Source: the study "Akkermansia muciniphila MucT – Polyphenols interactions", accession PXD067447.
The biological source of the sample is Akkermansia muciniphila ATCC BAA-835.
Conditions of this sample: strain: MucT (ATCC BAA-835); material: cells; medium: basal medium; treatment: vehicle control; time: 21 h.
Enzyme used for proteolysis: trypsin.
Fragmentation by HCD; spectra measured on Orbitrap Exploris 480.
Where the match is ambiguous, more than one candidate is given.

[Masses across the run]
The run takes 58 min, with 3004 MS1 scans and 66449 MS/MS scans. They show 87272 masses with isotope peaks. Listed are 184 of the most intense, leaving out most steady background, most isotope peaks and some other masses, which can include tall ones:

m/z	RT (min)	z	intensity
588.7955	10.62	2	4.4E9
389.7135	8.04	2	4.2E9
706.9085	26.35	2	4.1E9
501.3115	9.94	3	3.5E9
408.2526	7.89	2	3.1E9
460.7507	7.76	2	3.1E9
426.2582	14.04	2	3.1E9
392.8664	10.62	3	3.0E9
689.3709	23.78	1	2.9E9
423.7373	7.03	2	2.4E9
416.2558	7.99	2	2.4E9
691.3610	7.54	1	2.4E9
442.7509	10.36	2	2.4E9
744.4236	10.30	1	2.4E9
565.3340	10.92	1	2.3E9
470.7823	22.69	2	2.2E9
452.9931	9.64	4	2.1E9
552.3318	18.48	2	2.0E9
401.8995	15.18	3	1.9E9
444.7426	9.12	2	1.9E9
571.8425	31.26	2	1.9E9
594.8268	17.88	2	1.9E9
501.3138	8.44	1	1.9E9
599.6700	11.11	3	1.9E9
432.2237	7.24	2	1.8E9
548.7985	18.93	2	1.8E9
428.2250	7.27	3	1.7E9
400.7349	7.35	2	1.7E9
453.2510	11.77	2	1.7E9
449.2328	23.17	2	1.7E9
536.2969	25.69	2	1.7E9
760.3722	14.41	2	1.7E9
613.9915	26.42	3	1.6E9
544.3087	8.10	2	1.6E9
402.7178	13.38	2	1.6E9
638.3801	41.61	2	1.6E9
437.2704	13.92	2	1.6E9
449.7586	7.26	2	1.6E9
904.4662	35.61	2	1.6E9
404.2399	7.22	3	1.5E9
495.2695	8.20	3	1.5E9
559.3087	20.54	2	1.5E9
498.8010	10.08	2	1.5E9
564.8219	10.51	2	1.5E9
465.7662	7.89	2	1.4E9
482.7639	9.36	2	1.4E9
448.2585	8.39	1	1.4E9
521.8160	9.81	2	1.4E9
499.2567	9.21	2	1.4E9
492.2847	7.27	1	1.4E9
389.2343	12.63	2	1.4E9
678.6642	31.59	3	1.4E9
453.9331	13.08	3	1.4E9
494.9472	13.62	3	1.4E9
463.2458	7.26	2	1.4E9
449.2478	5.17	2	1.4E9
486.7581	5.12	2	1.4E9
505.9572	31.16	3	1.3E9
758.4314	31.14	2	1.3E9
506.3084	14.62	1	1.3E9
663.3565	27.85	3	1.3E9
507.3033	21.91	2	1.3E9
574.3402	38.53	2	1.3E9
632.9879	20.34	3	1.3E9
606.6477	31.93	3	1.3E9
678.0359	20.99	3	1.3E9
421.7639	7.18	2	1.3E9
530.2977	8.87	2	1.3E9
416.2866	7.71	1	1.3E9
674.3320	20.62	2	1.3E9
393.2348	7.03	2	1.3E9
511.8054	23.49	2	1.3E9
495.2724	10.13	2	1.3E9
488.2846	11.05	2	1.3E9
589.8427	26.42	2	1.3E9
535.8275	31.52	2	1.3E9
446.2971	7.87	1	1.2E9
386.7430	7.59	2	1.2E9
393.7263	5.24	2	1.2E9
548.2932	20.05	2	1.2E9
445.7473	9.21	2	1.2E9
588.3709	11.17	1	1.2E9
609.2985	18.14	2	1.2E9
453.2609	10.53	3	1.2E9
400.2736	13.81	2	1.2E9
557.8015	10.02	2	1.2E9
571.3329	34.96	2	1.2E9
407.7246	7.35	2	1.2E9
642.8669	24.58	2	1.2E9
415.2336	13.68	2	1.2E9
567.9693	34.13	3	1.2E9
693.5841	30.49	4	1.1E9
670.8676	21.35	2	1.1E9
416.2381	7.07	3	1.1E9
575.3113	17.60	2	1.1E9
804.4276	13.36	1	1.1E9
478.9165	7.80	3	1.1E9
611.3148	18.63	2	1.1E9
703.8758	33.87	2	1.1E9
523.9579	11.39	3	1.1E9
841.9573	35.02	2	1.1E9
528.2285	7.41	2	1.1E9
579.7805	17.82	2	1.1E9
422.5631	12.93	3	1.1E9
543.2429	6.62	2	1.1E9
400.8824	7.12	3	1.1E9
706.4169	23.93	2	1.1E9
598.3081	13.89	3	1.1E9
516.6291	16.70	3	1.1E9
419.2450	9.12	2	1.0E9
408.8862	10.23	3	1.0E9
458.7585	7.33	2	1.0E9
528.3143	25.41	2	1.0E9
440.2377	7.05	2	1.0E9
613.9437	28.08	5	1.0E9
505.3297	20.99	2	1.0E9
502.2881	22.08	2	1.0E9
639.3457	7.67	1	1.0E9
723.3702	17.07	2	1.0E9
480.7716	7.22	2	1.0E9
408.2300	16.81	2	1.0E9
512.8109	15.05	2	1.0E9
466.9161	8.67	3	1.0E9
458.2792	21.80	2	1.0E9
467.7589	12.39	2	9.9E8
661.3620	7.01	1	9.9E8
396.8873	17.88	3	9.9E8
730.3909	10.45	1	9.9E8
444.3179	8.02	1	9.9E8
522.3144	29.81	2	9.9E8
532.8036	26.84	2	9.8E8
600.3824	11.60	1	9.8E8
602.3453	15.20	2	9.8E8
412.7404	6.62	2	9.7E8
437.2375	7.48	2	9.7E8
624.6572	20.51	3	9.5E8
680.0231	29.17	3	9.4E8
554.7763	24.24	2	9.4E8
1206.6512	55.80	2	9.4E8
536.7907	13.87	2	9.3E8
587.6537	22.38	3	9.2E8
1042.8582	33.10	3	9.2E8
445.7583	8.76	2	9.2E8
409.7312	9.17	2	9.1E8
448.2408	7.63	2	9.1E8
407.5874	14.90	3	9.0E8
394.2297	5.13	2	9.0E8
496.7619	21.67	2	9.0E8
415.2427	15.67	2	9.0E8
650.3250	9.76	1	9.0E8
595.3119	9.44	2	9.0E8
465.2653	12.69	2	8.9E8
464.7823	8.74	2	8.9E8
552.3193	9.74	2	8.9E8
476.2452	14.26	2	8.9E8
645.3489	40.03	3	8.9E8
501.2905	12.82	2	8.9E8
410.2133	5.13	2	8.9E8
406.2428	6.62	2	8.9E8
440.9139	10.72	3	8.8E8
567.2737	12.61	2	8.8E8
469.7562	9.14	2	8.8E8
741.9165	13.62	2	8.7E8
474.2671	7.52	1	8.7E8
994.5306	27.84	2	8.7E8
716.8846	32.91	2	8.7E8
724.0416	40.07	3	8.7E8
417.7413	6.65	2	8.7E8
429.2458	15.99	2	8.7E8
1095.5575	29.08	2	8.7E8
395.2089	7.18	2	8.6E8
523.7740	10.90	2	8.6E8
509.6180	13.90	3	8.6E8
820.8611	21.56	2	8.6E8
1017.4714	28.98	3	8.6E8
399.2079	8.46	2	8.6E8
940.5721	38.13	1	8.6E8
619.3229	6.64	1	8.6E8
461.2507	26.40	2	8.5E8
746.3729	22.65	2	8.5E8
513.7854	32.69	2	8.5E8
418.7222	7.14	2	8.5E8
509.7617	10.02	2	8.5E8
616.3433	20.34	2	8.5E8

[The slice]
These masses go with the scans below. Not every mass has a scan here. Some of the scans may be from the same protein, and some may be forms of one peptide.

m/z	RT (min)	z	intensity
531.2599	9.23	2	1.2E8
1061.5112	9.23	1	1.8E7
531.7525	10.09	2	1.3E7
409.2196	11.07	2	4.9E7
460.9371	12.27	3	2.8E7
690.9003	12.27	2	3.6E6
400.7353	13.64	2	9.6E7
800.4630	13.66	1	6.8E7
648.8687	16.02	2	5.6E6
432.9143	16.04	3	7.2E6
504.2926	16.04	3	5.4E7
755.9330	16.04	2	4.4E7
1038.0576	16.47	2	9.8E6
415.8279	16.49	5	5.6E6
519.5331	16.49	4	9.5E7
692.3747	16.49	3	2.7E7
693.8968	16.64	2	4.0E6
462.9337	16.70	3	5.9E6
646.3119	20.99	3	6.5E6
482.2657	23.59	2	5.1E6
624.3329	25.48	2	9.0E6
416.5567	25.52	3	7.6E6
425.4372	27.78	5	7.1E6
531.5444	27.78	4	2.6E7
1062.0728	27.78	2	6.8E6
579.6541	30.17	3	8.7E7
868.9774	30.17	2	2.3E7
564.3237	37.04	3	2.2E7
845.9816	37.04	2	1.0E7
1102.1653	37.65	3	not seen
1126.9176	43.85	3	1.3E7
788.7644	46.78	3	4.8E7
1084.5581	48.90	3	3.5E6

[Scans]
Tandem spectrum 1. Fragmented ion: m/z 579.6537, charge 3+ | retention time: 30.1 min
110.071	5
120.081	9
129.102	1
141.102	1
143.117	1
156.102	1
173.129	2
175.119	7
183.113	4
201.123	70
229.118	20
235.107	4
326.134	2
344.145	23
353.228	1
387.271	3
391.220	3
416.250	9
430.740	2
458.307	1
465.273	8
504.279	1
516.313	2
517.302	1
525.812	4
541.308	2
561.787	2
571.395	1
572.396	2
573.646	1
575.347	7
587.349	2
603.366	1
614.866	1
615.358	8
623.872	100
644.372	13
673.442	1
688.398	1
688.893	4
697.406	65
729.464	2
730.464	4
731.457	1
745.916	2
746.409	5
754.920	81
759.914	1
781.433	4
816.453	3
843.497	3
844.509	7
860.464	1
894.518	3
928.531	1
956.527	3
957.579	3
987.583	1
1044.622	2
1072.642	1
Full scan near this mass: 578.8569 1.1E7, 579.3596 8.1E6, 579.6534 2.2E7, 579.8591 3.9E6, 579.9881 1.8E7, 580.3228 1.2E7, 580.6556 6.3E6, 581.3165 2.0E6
Candidates, best first:
1) DLDFPVRIHGAEIVR 99%
Source protein: Pantothenate synthetase (panC, B2UND0)
Assignments: 110.071 H immonium; 120.081 F immonium; 175.119 y1; 201.123 a2; 229.118 b2; 326.134 b3-H2O; 344.145 b3; 353.228 int. PVR; 387.271 y3; 391.220 y7^2; 465.273 y12^3; 516.313 y4; 517.302 y9-NH3^2; 525.812 y9^2; 541.308 y14^3; 573.646 parent-H2O^3; 575.347 y10^2; 587.349 y5; 614.866 y11-H2O^2; 615.358 y11-NH3^2; 623.872 y11^2; 644.372 y6; 688.398 y12-H2O^2; 688.893 y12-NH3^2; 697.406 y12^2; 745.916 y13-H2O^2; 746.409 y13-NH3^2; 754.920 y13^2; 781.433 y7; 894.518 y8; 956.527 b8

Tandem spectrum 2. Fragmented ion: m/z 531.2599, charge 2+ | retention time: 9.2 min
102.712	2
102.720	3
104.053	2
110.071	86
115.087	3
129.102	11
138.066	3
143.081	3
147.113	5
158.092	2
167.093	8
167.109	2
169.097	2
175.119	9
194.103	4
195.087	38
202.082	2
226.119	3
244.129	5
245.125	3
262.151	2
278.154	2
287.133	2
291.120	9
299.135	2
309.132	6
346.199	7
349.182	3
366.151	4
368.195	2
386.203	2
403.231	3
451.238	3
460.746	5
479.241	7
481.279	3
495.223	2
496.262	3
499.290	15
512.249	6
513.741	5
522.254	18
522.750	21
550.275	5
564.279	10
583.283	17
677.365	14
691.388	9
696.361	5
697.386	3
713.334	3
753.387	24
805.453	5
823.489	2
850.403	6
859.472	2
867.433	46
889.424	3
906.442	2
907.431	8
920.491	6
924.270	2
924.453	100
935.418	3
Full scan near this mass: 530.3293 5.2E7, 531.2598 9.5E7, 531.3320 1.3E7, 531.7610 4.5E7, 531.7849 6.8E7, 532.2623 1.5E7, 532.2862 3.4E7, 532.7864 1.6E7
Candidates, best first:
1) HGNGLAYSSR 99%
Source protein: Pantothenate synthetase (panC, B2UND0)
Assignments: 110.071 H immonium; 158.092 y1-NH3; 167.093 a2; 175.119 y1; 195.087 b2; 245.125 y2-NH3; 262.151 y2; 291.120 b3-H2O; 309.132 b3; 349.182 y3; 366.151 b4; 368.195 y7-H2O^2; 451.238 a5; 479.241 b5; 495.223 y4-NH3; 512.249 y4; 522.254 parent-H2O^2; 522.750 parent-NH3^2; 550.275 b6; 583.283 y5; 696.361 y6; 713.334 b7; 753.387 y7; 850.403 y8-NH3; 867.433 y8; 906.442 y9-H2O; 907.431 y9-NH3; 924.453 y9
Looks chimeric with: SNPAPPPQPR (2+, m/z 530.78): 202.082 b2; 299.135 b3; 564.279 b6; 691.388 y6; 859.472 y8

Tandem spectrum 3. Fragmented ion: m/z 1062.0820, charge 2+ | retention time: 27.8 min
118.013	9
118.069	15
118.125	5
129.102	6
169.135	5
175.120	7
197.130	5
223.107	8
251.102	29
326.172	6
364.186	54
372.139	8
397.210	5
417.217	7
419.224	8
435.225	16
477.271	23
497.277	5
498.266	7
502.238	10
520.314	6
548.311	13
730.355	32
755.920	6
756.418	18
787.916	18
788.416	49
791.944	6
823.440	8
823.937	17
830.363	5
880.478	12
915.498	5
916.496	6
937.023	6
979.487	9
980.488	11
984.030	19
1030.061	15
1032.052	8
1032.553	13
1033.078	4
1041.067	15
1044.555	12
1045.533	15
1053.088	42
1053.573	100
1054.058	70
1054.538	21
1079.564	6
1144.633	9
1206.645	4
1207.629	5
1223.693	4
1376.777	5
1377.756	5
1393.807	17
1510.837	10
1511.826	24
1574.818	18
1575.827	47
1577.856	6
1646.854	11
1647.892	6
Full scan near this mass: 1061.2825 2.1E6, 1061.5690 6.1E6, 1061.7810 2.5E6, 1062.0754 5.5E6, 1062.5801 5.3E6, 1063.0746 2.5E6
Candidates, best first:
1) MVRDLDFPVRIHGAEIVR 60%
Source protein: Pantothenate synthetase (panC, B2UND0), if the peptide is right
Assignments: 175.120 y1; 502.238 b4; 730.355 b6; 916.496 b16-H2O^2; 1053.088 parent-H2O^2; 1053.573 parent-NH3^2; 1376.777 y12-NH3; 1393.807 y12

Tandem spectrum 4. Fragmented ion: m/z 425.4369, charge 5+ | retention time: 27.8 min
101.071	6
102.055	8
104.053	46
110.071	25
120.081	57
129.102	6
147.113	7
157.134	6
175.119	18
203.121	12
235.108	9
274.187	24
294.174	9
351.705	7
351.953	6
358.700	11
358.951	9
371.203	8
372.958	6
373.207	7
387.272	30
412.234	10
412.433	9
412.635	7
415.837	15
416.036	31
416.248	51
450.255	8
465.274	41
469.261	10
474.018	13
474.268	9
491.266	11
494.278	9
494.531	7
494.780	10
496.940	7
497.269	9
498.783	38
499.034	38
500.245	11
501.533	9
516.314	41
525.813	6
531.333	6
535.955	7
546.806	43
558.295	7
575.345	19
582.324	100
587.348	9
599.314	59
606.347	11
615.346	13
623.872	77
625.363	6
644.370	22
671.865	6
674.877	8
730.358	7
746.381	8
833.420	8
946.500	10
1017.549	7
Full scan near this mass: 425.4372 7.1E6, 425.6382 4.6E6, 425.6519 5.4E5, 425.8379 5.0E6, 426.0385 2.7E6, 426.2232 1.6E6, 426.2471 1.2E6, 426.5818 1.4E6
Relative to scan 1, this peptide measures about 386.21 Da heavier. The peaks in common include scan 1's y3, y4, y5, y6, y9^2, y10^2, y11^2 and y12^3. Shifted by that mass: that scan's b3 to 730.358 (b6 here).
Candidates, best first:
1) MVRDLDFPVRIHGAEIVR 99%
Source protein: Pantothenate synthetase (panC, B2UND0)
Assignments: 102.055 E immonium; 104.053 M immonium; 110.071 H immonium; 120.081 F immonium; 175.119 y1; 203.121 a2; 274.187 y2; 294.174 y5^2; 371.203 int. VRD; 387.272 y3; 416.248 y11^3; 465.274 y12^3; 500.245 int. RDLD; 516.314 y4; 525.813 y9^2; 575.345 y10^2; 587.348 y5; 623.872 y11^2; 644.370 y6; 671.865 b11^2; 730.358 b6

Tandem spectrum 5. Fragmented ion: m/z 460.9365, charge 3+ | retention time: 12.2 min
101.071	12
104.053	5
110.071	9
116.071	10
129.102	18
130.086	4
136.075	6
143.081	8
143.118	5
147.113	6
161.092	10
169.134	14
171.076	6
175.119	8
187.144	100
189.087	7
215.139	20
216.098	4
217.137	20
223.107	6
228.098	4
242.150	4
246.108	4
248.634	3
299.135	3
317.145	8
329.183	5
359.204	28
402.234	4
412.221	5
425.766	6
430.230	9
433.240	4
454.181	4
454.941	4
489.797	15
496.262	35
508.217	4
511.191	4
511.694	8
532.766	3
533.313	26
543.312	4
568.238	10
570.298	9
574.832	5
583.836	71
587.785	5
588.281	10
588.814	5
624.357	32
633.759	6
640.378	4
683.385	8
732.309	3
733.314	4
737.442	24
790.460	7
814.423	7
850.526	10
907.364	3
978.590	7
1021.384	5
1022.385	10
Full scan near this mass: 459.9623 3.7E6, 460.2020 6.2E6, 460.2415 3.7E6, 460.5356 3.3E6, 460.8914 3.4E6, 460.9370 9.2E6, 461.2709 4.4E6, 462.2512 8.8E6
Candidates, best first:
1) TLTSGALIKHPSR 99%
Source protein: Chorismate binding-like protein (Amuc_1871, B2UN74)
Assignments: 110.071 H immonium; 175.119 y1; 187.144 a2; 215.139 b2; 216.098 int. SGA; 228.098 int. TSG-H2O; 242.150 int. GAL; 246.108 int. TSG; 248.634 y4^2; 329.183 int. SGAL; 359.204 y3; 425.766 y7^2; 489.797 y9^2; 496.262 y4; 533.313 y10^2; 574.832 y11-H2O^2; 583.836 y11^2; 624.357 y5; 640.378 y12^2; 737.442 y6; 850.526 y7; 978.590 y9
Looks chimeric with: STQSYMLHQGTK (3+, m/z 460.89): 147.113 y1; 189.087 b2; 317.145 b3; 433.240 y4; 570.298 y5; 683.385 y6; 814.423 y7

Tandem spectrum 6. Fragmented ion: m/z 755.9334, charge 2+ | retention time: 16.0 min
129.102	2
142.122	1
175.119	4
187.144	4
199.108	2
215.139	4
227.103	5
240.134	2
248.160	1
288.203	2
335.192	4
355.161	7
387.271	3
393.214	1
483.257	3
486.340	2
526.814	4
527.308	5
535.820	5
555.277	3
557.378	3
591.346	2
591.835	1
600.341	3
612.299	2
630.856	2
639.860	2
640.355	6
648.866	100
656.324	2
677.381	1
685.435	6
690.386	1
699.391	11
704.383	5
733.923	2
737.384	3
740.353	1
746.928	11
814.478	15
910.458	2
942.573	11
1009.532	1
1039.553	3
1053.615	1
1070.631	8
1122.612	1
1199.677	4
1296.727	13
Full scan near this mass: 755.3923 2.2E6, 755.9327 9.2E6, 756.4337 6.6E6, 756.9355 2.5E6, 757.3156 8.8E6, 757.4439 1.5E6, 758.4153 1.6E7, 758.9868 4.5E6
Candidates, best first:
1) LTPEQKEQAVVIR 99%
Source protein: Pantothenate synthetase (panC, B2UND0)
Assignments: 175.119 y1; 187.144 a2; 199.108 int. TP; 215.139 b2; 227.103 int. PE; 288.203 y2; 355.161 int. PEQ; 387.271 y3; 483.257 int. PEQK; 486.340 y4; 526.814 y9-H2O^2; 527.308 y9-NH3^2; 535.820 y9^2; 557.378 y5; 600.341 y10^2; 612.299 int. PEQKE; 639.860 y11-H2O^2; 640.355 y11-NH3^2; 648.866 y11^2; 685.435 y6; 690.386 y12-H2O^2; 699.391 y12^2; 740.353 int. PEQKEQ; 746.928 parent-H2O^2; 814.478 y7; 942.573 y8; 1070.631 y9; 1199.677 y10; 1296.727 y11

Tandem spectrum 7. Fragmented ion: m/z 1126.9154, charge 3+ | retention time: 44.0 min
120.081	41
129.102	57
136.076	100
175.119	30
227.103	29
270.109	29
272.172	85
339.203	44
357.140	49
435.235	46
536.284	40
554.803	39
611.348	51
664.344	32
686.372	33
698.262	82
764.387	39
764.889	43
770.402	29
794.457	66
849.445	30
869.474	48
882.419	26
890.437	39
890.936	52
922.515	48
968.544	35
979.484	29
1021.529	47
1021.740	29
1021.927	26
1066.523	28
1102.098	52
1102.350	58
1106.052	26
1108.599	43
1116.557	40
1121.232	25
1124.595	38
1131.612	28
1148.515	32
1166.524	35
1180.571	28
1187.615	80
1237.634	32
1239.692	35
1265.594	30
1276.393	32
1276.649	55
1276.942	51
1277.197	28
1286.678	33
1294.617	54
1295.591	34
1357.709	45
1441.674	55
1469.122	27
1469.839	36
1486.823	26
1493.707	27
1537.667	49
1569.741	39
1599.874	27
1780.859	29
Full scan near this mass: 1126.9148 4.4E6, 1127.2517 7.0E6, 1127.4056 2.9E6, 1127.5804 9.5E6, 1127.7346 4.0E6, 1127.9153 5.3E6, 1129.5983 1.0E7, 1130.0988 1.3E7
Candidates, best first:
1) KLAGEDGVVVASIFVNPIQFNNSSDLQTYPR 99%
Source protein: Pantothenate synthetase (panC, B2UND0)
Assignments: 120.081 F immonium; 136.076 Y immonium; 175.119 y1; 272.172 y2; 339.203 int. PIQ; 435.235 y3; 536.284 y4; 554.803 b12-H2O^2; 611.348 b13-H2O^2; 664.344 y5; 770.402 b8; 869.474 b9; 890.437 y15^2; 890.936 y15^2 isotope; 968.544 b10; 979.484 y8; 1066.523 y9; 1108.599 b12-H2O; 1121.232 parent-NH3^3; 1180.571 y10; 1239.692 b13; 1294.617 y11; 1441.674 y12; 1569.741 y13; 1599.874 b16

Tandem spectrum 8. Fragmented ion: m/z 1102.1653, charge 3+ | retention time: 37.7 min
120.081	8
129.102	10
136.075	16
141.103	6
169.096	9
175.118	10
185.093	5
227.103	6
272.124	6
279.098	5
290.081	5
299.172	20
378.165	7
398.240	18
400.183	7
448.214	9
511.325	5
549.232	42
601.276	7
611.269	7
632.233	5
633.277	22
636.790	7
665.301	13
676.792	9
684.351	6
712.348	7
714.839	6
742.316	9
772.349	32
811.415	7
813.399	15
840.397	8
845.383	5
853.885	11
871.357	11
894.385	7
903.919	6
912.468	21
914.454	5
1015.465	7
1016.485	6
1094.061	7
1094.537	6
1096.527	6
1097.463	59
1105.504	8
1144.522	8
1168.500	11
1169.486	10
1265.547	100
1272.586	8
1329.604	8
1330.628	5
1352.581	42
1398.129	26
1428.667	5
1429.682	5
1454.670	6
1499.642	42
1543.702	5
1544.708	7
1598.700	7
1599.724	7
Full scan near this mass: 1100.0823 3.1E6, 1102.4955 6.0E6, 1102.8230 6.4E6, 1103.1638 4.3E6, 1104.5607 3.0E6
Candidates, best first:
1) TPEKDLEVCEGAGVDYVFSPAPEEMYSGER 99%
Source protein: Pantothenate synthetase (panC, B2UND0)
Assignments: 120.081 F immonium; 136.075 Y immonium; 141.103 int. PA-CO; 169.096 int. PA; 175.118 y1; 185.093 int. SP; 227.103 int. PE; 272.124 int. GVD; 279.098 int. DY; 290.081 int. CEG; 378.165 int. VDY; 448.214 y4; 549.232 y9^2; 601.276 b11^2; 611.269 y5; 633.277 y11^2; 636.790 b12^2; 665.301 b13^2; 676.792 y12^2; 684.351 b6; 712.348 int. PEKDLE; 714.839 b14^2; 742.316 y6; 772.349 b15^2; 813.399 b7; 845.383 b16-NH3^2; 853.885 b16^2; 871.357 y7; 912.468 b8; 1015.465 b9; 1097.463 y9; 1144.522 b10; 1168.500 y10; 1265.547 y11; 1272.586 b12; 1329.604 b13; 1352.581 y12; 1428.667 b14; 1429.682 b14 isotope; 1499.642 y13; 1543.702 b15; 1544.708 y28-H2O^2; 1598.700 y14

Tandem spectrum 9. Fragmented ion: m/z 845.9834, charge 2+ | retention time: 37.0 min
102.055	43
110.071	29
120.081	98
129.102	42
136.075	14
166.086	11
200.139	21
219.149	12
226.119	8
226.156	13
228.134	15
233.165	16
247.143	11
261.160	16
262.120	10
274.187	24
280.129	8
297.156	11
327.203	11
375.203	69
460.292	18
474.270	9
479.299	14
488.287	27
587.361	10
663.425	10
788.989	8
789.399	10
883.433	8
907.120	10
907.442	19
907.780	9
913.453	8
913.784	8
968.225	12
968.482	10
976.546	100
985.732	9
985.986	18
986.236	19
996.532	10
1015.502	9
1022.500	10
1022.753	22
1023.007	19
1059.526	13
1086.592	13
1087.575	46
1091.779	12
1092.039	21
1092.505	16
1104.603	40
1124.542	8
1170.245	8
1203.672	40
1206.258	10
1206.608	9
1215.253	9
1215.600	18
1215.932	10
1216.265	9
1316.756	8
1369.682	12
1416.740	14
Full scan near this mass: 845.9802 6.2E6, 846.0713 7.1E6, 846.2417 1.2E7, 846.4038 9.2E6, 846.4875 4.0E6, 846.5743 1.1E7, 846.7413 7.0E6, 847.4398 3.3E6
Candidates, best first:
1) LFNLVQPTDAIFGKK 99%
Source protein: Pantothenate synthetase (panC, B2UND0)
Assignments: 120.081 F immonium; 129.102 y1-H2O; 200.139 int. NL-CO; 226.119 int. QP; 228.134 int. NL; 233.165 a2; 261.160 b2; 262.120 int. FN; 327.203 int. NLV; 375.203 b3; 460.292 a4; 474.270 int. FNLV; 479.299 y4; 488.287 b4; 587.361 b5; 663.425 y6; 976.546 y9; 1086.592 y10-H2O; 1087.575 y10-NH3; 1104.603 y10; 1203.672 y11; 1316.756 y12; 1416.740 b13

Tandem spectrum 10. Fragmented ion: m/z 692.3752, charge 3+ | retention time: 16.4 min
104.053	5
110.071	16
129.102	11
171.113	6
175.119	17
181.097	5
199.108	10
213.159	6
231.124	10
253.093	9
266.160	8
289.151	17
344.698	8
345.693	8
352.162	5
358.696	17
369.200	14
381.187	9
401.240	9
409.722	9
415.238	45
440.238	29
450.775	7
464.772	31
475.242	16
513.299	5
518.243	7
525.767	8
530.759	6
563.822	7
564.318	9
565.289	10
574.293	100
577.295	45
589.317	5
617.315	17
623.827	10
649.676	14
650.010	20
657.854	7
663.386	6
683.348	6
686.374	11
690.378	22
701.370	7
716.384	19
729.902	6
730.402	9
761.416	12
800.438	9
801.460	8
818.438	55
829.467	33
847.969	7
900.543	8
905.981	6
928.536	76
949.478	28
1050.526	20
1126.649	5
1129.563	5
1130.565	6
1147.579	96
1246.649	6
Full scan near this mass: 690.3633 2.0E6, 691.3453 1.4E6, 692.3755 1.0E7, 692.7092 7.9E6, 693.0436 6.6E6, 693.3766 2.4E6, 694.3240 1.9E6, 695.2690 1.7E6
Candidates, best first:
1) KHDHVVLVPTMGALHAGHR 99%
Source protein: Pantothenate synthetase (panC, B2UND0)
Assignments: 104.053 M immonium; 110.071 H immonium; 171.113 int. PT-CO; 175.119 y1; 181.097 int. PT-H2O; 199.108 int. PT; 213.159 int. VL; 253.093 int. HD; 266.160 b2; 289.151 y5^2; 345.693 y6^2; 352.162 int. DHV; 358.696 b6^2; 369.200 y3; 381.187 b3; 409.722 y8^2; 415.238 b7^2; 440.238 y4; 464.772 b8^2; 475.242 y9^2; 513.299 b9^2; 518.243 b4; 525.767 y10^2; 563.822 b10^2; 565.289 y11-H2O^2; 574.293 y11^2; 577.295 y5; 589.317 a5; 617.315 b5; 623.827 y12^2; 649.676 y18^3; 650.010 y18^3 isotope; 657.854 b12^2; 686.374 parent-H2O^3; 690.378 y6; 716.384 b6; 729.902 y14^2; 730.402 y14^2 isotope; 761.416 y7; 818.438 y8; 829.467 b7; 847.969 y16^2; 900.543 a8; 928.536 b8; 949.478 y9; 1050.526 y10; 1129.563 y11-H2O; 1130.565 y11-H2O isotope; 1147.579 y11; 1246.649 y12

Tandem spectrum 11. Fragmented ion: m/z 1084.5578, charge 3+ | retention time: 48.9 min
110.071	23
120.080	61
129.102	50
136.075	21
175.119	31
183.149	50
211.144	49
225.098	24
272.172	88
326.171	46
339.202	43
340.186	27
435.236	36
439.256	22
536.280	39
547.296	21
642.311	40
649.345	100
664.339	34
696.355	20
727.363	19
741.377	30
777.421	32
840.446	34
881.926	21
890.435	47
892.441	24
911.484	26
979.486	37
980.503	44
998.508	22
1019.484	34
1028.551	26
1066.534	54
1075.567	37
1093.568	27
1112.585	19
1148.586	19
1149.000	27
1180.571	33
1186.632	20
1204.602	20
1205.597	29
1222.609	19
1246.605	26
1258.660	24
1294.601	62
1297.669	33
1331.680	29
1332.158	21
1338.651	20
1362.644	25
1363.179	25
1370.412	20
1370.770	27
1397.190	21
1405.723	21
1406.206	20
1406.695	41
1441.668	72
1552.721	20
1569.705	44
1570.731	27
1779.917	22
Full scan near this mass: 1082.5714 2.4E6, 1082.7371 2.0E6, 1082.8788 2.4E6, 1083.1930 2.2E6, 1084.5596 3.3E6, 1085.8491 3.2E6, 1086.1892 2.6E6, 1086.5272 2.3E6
Candidates, best first:
1) LAGEDGVVVASIFVNPIQFNNSSDLQTYPR picked at isotope +1 95%
Source protein: Pantothenate synthetase (panC, B2UND0)
Assignments: 120.080 F immonium; 136.075 Y immonium; 175.119 y1; 183.149 int. PI-CO; 211.144 int. PI; 272.172 y2; 339.202 int. PIQ; 435.236 y3; 536.280 y4; 642.311 b7; 664.339 y5; 741.377 b8; 777.421 y6; 840.446 b9; 881.926 y15-NH3^2; 890.435 y15^2; 892.441 y7; 911.484 b10; 979.486 y8; 980.503 b11-H2O; 998.508 b11; 1066.534 y9; 1093.568 b12-H2O; 1180.571 y10; 1258.660 b13; 1294.601 y11; 1441.668 y12; 1552.721 y13-NH3; 1569.705 y13

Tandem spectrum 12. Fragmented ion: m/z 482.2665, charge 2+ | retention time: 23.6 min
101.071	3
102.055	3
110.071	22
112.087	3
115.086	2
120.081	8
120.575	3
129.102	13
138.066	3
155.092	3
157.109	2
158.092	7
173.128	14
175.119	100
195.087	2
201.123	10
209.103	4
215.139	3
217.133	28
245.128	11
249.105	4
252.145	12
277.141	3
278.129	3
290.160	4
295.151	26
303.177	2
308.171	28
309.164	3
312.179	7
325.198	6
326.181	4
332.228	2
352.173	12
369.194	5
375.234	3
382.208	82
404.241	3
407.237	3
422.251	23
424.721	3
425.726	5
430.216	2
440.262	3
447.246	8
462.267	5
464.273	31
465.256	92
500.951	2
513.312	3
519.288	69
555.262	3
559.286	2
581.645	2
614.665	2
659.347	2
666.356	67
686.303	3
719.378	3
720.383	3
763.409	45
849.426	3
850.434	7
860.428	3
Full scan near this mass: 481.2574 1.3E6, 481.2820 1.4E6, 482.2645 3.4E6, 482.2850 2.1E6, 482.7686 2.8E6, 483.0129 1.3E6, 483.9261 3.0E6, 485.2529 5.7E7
Candidates, best first:
1) LSPFGSVTR 99%
Source protein: Chorismate binding-like protein (Amuc_1871, B2UN74)
Assignments: 112.087 R-NH3 immonium; 120.081 F immonium; 157.109 y1-H2O; 158.092 y1-NH3; 173.128 a2; 175.119 y1; 201.123 b2; 217.133 int. PF-CO; 245.128 int. PF; 375.234 y3; 382.208 y7^2; 425.726 y8^2; 462.267 y4; 519.288 y5; 666.356 y6; 763.409 y7; 850.434 y8

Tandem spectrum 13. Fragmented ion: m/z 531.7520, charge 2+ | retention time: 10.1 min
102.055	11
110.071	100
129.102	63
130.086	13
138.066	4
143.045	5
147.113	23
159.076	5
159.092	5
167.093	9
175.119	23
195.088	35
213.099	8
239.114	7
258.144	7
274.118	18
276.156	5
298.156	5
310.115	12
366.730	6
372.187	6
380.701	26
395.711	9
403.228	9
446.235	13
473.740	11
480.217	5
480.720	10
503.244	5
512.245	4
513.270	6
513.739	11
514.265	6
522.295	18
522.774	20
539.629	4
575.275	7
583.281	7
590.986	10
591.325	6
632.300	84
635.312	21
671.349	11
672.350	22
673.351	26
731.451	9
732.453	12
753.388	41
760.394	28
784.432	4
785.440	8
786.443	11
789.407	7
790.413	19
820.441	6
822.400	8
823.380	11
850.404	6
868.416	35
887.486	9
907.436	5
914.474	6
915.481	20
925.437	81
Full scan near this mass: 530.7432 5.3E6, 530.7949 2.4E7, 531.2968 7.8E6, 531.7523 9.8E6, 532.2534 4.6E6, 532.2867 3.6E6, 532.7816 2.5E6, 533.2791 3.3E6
Compared with scan 2, the neutral mass is about 0.98 Da heavier. Shared peaks include scan 2's b2, y1, y4, y5 and y7. Moved by the same mass: that scan's b3 to 310.115, b5 to 480.217, y8 to 868.416, y9 to 925.437.
Candidates, best first:
1) HGN[Deamidated]GLAYSSR 99%
Source protein: Pantothenate synthetase (panC, B2UND0)
Assignments: 110.071 H immonium; 167.093 a2; 175.119 y1; 195.088 b2; 310.115 b3; 480.217 b5; 512.245 y4; 583.281 y5; 753.388 y7; 850.404 y8-H2O; 868.416 y8; 925.437 y9

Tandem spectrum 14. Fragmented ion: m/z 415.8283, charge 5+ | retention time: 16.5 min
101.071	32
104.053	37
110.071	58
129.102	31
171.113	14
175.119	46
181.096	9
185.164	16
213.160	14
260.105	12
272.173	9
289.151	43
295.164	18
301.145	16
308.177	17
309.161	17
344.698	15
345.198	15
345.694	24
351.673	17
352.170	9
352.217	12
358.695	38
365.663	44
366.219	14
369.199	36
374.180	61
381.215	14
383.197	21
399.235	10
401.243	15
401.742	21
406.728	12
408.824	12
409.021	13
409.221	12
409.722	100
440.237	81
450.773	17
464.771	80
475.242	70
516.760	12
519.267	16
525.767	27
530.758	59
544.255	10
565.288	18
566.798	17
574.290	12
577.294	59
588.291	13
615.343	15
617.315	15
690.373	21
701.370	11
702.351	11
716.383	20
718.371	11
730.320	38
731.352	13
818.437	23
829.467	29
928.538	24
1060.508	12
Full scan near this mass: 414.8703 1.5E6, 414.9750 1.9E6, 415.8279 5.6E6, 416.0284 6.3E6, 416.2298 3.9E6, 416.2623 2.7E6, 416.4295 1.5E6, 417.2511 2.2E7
The same neutral mass as scan 10, at another charge and at about the same time. Shared peaks include scan 10's y5^2, y6, y6^2, y8, y8^2, y9^2, y10^2 and y11^2.
Candidates, best first:
1) KHDHVVLVPTMGALHAGHR 99%
Source protein: Pantothenate synthetase (panC, B2UND0)
Assignments: 104.053 M immonium; 110.071 H immonium; 175.119 y1; 185.164 int. VL-CO; 213.160 int. VL; 260.105 int. MGA; 289.151 y5^2; 309.161 b5^2; 345.694 y6^2; 352.170 y3-NH3; 358.695 b6^2; 369.199 y3; 381.215 y7^2; 383.197 y11^3; 406.728 b7-NH3^2; 409.722 y8^2; 440.237 y4; 464.771 b8^2; 475.242 y9^2; 516.760 y10-H2O^2; 525.767 y10^2; 565.288 y11-H2O^2; 574.290 y11^2; 577.294 y5; 617.315 b5; 690.373 y6; 716.383 b6; 818.437 y8; 829.467 b7; 928.538 b8

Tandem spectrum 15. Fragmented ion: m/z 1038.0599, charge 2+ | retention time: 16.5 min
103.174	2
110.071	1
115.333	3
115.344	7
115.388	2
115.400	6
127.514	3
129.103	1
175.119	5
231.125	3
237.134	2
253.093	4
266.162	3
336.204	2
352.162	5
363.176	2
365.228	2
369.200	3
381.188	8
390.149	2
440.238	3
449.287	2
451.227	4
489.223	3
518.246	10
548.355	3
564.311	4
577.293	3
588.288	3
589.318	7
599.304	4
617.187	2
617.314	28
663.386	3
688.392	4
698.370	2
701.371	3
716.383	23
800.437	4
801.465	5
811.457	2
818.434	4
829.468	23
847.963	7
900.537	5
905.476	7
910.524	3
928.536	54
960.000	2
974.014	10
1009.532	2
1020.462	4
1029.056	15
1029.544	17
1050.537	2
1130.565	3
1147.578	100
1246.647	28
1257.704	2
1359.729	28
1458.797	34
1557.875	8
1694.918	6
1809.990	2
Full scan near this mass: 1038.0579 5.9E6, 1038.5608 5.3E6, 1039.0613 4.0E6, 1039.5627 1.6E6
Same neutral mass as scan 14, in a different charge state and at about the same time. Shared peaks include scan 14's b6, b7, b8, y1, y3, y4, y5 and y8.
Candidates, best first:
1) KHDHVVLVPTMGALHAGHR 99%
Source protein: Pantothenate synthetase (panC, B2UND0)
Assignments: 110.071 H immonium; 175.119 y1; 237.134 int. HV; 253.093 int. HD; 266.162 b2; 336.204 int. HVV; 352.162 int. DHV; 363.176 b3-H2O; 369.200 y3; 381.188 b3; 390.149 int. HDH; 440.238 y4; 449.287 int. HVVL; 451.227 int. DHVV; 489.223 int. HDHV; 518.246 b4; 577.293 y5; 589.318 a5; 599.304 b5-H2O; 617.314 b5; 688.392 a6; 698.370 b6-H2O; 716.383 b6; 811.457 b7-H2O; 818.434 y8; 829.468 b7; 847.963 y16^2; 900.537 a8; 905.476 y17^2; 910.524 b8-H2O; 928.536 b8; 974.014 y18^2; 1029.056 parent-H2O^2; 1029.544 parent-NH3^2; 1050.537 y10; 1130.565 y11-NH3; 1147.578 y11; 1246.647 y12; 1359.729 y13; 1458.797 y14; 1557.875 y15; 1694.918 y16

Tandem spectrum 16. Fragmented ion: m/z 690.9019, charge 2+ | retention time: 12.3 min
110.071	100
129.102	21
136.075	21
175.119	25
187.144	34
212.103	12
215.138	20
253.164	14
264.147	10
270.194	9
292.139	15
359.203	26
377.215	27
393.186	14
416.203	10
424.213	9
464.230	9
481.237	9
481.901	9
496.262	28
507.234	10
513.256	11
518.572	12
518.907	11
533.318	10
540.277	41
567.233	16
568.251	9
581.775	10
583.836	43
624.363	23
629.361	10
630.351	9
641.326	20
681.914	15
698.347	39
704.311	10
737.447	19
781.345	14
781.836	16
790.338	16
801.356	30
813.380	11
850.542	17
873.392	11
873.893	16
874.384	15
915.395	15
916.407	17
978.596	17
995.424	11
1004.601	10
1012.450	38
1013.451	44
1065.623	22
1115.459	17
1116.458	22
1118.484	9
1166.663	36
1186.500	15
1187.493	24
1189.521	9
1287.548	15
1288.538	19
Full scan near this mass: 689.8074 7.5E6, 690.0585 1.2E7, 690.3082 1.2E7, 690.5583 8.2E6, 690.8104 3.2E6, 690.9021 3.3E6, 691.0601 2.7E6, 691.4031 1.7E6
Same neutral mass as scan 5, at another charge and at about the same time. Recurring here: scan 5's y3, y4, y5, y6, y7, y9, y10^2 and y11^2.
Candidates, best first:
1) TLTSGALIKHPSR 99%
Source protein: Chorismate binding-like protein (Amuc_1871, B2UN74)
Assignments: 110.071 H immonium; 175.119 y1; 187.144 a2; 215.138 b2; 359.203 y3; 496.262 y4; 533.318 y10^2; 583.836 y11^2; 624.363 y5; 737.447 y6; 850.542 y7; 978.596 y9; 1004.601 b10-H2O; 1065.623 y10; 1166.663 y11
Looks chimeric with: LRKCQNCGSSTPGHTACPNCGTYTTR (4+, m/z 689.81): 270.194 b2; 377.215 y3; 540.277 y4; 629.361 b5; 641.326 y5; 698.347 y6; 801.356 y7; 1012.450 y9; 1115.459 y10; 1186.500 y11; 1287.548 y12

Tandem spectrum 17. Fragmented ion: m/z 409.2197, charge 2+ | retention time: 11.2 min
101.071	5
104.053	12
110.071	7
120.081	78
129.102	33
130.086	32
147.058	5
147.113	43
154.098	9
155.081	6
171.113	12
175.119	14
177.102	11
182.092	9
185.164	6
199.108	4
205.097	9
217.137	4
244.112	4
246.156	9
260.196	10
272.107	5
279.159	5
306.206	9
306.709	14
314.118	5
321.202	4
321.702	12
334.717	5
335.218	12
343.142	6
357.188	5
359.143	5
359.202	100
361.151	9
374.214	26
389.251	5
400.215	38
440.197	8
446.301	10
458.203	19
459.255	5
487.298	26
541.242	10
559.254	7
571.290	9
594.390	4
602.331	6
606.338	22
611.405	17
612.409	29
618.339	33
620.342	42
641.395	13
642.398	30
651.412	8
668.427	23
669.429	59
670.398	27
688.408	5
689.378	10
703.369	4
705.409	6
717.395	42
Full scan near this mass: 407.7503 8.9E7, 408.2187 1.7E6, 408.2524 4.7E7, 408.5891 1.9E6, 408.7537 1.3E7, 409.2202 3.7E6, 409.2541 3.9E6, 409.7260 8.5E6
Candidates, best first:
1) QAMLQAR 99%
Source protein: Pantothenate synthetase (panC, B2UND0)
Assignments: 101.071 a1; 104.053 M immonium; 175.119 y1; 182.092 b2-H2O; 246.156 y2; 314.118 b3-NH3; 357.188 y3-NH3; 374.214 y3; 400.215 parent-H2O^2; 487.298 y4; 618.339 y5; 689.378 y6

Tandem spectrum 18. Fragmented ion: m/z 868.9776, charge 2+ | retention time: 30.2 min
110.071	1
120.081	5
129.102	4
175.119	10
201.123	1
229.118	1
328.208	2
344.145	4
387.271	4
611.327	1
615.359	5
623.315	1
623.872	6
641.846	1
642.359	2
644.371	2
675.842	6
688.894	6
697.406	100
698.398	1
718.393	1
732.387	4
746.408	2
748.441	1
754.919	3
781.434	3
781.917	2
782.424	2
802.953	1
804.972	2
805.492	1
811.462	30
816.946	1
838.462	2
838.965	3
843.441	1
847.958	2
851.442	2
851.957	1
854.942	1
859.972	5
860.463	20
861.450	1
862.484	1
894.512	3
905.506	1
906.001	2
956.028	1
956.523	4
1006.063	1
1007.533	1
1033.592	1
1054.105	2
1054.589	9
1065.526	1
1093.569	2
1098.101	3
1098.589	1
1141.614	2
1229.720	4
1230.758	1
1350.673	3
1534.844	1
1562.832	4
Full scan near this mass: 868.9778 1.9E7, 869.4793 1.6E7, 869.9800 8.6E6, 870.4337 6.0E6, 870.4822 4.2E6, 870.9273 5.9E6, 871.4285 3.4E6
Same neutral mass as scan 1, in a different charge state and at about the same time. The peaks in common include that scan's y1, y3, y6, y7, y8, y11^2, y12^2 and y13^2.
Candidates, best first:
1) DLDFPVRIHGAEIVR 99%
Source protein: Pantothenate synthetase (panC, B2UND0)
Assignments: 110.071 H immonium; 120.081 F immonium; 175.119 y1; 201.123 a2; 229.118 b2; 344.145 b3; 387.271 y3; 611.327 b11^2; 615.359 y11-NH3^2; 623.872 y11^2; 644.371 y6; 675.842 b12^2; 688.894 y12-NH3^2; 697.406 y12^2; 732.387 b13^2; 746.408 y13-NH3^2; 754.919 y13^2; 781.434 y7; 781.917 b14^2; 782.424 b14^2 isotope; 802.953 y14-NH3^2; 811.462 y14^2; 843.441 b7; 859.972 parent-H2O^2; 860.463 parent-NH3^2; 894.512 y8; 956.523 b8; 1033.592 y9-NH3; 1093.569 b9; 1229.720 y11-NH3; 1350.673 b12; 1534.844 a14; 1562.832 b14

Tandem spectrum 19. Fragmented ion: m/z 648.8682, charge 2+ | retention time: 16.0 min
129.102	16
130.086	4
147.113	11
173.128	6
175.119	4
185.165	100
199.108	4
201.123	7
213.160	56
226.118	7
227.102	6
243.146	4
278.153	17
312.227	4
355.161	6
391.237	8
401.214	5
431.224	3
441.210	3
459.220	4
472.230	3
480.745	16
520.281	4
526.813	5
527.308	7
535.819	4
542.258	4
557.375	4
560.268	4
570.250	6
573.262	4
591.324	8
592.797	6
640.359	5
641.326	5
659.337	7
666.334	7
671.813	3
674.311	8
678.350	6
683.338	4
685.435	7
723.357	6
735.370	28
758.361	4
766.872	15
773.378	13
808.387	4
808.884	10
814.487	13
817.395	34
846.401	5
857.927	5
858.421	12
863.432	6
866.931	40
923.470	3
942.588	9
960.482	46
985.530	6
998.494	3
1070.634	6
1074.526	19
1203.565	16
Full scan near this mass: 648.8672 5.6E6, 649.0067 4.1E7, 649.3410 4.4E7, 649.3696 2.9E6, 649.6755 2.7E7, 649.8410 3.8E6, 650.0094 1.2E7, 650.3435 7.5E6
Against scan 6, this peptide measures about 214.13 Da lighter. The two peak together, so the shorter may have broken off the longer in the ion source. The peaks in common include that scan's y1, y5, y6, y9 and y9^2.
Candidates, best first:
1) PEQKEQAVVIR 85%
Source protein: Pantothenate synthetase (panC, B2UND0)
Assignments: 175.119 y1; 199.108 a2; 227.102 b2; 355.161 b3; 526.813 y9-H2O^2; 527.308 y9-NH3^2; 535.819 y9^2; 557.375 y5; 640.359 parent-NH3^2; 685.435 y6; 1070.634 y9

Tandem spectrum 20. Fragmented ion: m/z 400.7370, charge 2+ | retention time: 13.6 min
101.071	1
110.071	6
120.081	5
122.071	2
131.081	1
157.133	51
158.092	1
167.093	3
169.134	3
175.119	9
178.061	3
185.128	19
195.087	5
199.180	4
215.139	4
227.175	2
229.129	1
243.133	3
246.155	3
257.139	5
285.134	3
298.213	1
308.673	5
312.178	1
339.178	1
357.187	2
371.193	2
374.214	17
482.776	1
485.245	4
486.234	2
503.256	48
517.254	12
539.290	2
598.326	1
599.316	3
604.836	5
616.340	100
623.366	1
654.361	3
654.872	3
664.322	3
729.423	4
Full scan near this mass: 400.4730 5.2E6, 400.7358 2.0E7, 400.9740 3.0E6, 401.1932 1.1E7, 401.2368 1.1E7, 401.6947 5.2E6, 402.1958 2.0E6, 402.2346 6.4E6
Candidates, best first:
1) ALLEQAR 99%
Source protein: Pantothenate synthetase (panC, B2UND0)
Assignments: 101.071 Q immonium; 157.133 a2; 158.092 y1-NH3; 175.119 y1; 185.128 b2; 199.180 int. LL-CO; 215.139 int. LE-CO; 227.175 int. LL; 229.129 y2-NH3; 243.133 int. LE; 246.155 y2; 298.213 b3; 308.673 y5^2; 357.187 y3-NH3; 371.193 int. LEQ; 374.214 y3; 485.245 y4-H2O; 486.234 y4-NH3; 503.256 y4; 598.326 y5-H2O; 599.316 y5-NH3; 616.340 y5; 729.423 y6

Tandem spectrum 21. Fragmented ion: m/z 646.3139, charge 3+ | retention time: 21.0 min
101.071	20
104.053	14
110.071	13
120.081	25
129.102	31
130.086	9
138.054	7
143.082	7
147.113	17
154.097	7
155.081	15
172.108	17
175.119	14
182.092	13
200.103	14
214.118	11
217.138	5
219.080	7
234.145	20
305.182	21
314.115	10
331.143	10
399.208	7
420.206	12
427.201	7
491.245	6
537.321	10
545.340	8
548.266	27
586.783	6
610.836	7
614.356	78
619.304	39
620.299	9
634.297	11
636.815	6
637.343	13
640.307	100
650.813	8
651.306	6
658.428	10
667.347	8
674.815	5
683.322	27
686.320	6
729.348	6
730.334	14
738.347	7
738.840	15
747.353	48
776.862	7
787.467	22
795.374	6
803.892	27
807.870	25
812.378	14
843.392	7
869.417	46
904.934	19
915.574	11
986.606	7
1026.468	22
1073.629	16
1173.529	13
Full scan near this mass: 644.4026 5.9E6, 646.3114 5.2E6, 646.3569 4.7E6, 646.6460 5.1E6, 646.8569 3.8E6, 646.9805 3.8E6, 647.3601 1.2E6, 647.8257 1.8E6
Candidates, best first:
1) QAMLQARDEFQAGADASK 99%
Source protein: Pantothenate synthetase (panC, B2UND0)
Assignments: 101.071 a1; 104.053 M immonium; 120.081 F immonium; 129.102 y1-H2O; 130.086 y1-NH3; 147.113 y1; 172.108 a2; 182.092 b2-H2O; 200.103 b2; 234.145 y2; 305.182 y3; 314.115 b3-NH3; 331.143 b3; 420.206 y4; 427.201 b4-NH3; 491.245 y5; 548.266 y6; 586.783 b10-H2O^2; 619.304 y7; 640.307 parent-H2O^3; 650.813 b11-H2O^2; 651.306 b11-NH3^2; 674.815 y13-NH3^2; 683.322 y13^2; 686.320 b12-H2O^2; 729.348 y8-H2O; 730.334 y8-NH3; 738.347 y14-H2O^2; 738.840 y14-NH3^2; 795.374 y15-NH3^2; 803.892 y15^2; 807.870 b15-H2O^2; 843.392 b16-H2O^2; 869.417 y16^2; 904.934 y17^2; 1026.468 b9-NH3; 1173.529 b10-NH3
Looks chimeric with: AM[Oxidation]SAKELSALVR (2+, m/z 646.36): 175.119 y1; 219.080 b2; 545.340 y5; 658.428 y6; 787.467 y7; 1073.629 y10

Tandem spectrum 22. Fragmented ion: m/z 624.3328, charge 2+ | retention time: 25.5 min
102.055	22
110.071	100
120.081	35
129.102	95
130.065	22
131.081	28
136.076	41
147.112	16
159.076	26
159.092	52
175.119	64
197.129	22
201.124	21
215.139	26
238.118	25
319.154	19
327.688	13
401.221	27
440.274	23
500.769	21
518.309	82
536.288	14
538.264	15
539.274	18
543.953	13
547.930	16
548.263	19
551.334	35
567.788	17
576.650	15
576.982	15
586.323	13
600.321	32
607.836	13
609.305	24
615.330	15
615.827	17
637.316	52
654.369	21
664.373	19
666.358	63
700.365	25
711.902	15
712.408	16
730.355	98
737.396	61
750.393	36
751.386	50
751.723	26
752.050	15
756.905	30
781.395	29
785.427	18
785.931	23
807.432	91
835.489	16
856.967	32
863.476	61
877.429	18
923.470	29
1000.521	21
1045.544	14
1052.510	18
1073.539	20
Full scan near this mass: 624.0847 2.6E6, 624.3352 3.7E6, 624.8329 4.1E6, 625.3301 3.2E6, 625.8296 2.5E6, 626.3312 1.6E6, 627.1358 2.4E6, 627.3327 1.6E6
Candidates, best first:
1) MVRDLDFPVR 90%
Source protein: Pantothenate synthetase (panC, B2UND0)
Assignments: 120.081 F immonium; 175.119 y1; 500.769 y8-NH3^2; 518.309 y4; 615.330 b5; 730.355 b6; 877.429 b7; 1000.521 y8-NH3; 1045.544 a9; 1073.539 b9

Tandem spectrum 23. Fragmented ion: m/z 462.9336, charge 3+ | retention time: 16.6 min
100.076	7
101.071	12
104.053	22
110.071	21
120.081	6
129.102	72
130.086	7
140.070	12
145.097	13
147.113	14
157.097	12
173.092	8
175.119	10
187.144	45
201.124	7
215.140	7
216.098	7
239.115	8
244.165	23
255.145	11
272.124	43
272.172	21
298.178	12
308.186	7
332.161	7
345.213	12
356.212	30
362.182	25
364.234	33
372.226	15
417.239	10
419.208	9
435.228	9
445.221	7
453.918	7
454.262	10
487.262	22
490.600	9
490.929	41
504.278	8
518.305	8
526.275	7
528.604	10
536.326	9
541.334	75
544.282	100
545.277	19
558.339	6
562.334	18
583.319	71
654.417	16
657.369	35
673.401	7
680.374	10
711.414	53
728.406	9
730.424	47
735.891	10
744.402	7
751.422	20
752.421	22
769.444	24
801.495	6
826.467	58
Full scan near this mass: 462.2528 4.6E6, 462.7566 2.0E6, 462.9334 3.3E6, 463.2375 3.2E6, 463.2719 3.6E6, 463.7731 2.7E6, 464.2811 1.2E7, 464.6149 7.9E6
Candidates, best first:
1) LLHPTPALGSQPR 99%
Source protein: Chorismate binding-like protein (Amuc_1871, B2UN74)
Assignments: 101.071 Q immonium; 110.071 H immonium; 175.119 y1; 255.145 y2-NH3; 272.172 y2; 364.234 b3; 487.262 y4; 526.275 y5-H2O; 544.282 y5; 562.334 b5; 657.369 y6; 728.406 y7; 730.424 b7

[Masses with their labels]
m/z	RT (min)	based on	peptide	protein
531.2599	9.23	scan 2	HGNGLAYSSR	panC
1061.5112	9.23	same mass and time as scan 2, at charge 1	HGNGLAYSSR	panC
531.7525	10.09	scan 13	HGN[Deamidated]GLAYSSR	panC
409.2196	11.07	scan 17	QAMLQAR	panC
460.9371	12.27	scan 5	TLTSGALIKHPSR	Chorismate binding-like protein (B2UN74)
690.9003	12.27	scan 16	TLTSGALIKHPSR	Chorismate binding-like protein (B2UN74)
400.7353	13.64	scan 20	ALLEQAR	panC
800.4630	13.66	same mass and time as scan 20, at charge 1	ALLEQAR	panC
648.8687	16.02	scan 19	PEQKEQAVVIR	panC
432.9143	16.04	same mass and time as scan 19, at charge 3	PEQKEQAVVIR	panC
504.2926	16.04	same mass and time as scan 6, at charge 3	LTPEQKEQAVVIR	panC
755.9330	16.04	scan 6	LTPEQKEQAVVIR	panC
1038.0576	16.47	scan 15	KHDHVVLVPTMGALHAGHR	panC
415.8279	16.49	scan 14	KHDHVVLVPTMGALHAGHR	panC
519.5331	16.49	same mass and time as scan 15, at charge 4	KHDHVVLVPTMGALHAGHR	panC
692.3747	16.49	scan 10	KHDHVVLVPTMGALHAGHR	panC
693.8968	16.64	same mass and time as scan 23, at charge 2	LLHPTPALGSQPR	Chorismate binding-like protein (B2UN74)
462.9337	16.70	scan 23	LLHPTPALGSQPR	Chorismate binding-like protein (B2UN74)
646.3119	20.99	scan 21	QAMLQARDEFQAGADASK	panC
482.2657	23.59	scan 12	LSPFGSVTR	Chorismate binding-like protein (B2UN74)
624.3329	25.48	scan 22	MVRDLDFPVR	panC
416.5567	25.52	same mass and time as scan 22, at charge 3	MVRDLDFPVR	panC
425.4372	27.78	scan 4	MVRDLDFPVRIHGAEIVR	panC
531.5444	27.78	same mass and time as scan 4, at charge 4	MVRDLDFPVRIHGAEIVR	panC
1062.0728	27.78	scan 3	MVRDLDFPVRIHGAEIVR (uncertain)	panC, if the peptide is right
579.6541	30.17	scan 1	DLDFPVRIHGAEIVR	panC
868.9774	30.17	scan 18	DLDFPVRIHGAEIVR	panC
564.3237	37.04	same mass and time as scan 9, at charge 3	LFNLVQPTDAIFGKK	panC
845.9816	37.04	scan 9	LFNLVQPTDAIFGKK	panC
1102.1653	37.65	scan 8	TPEKDLEVCEGAGVDYVFSPAPEEMYSGER	panC
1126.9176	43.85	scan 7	KLAGEDGVVVASIFVNPIQFNNSSDLQTYPR	panC
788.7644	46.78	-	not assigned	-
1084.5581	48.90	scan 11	LAGEDGVVVASIFVNPIQFNNSSDLQTYPR picked at isotope +1	panC

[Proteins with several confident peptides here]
- Scans 1, 2, 4, 6, 7, 8, 9, 10, 11, 13, 14, 15, 17, 18, 19, 20, 21 and 22: 14 peptides of Pantothenate synthetase (panC, B2UND0). These scans cover residues 20-106, 138-152, 163-190 and 194-224 of its 281 residues. Scan 3 may belong here too.
- Scans 5, 12, 16 and 23: 3 peptides of Chorismate binding-like protein (Amuc_1871, B2UN74). These scans cover residues 5-17, 199-207 and 241-253 of its 337 residues.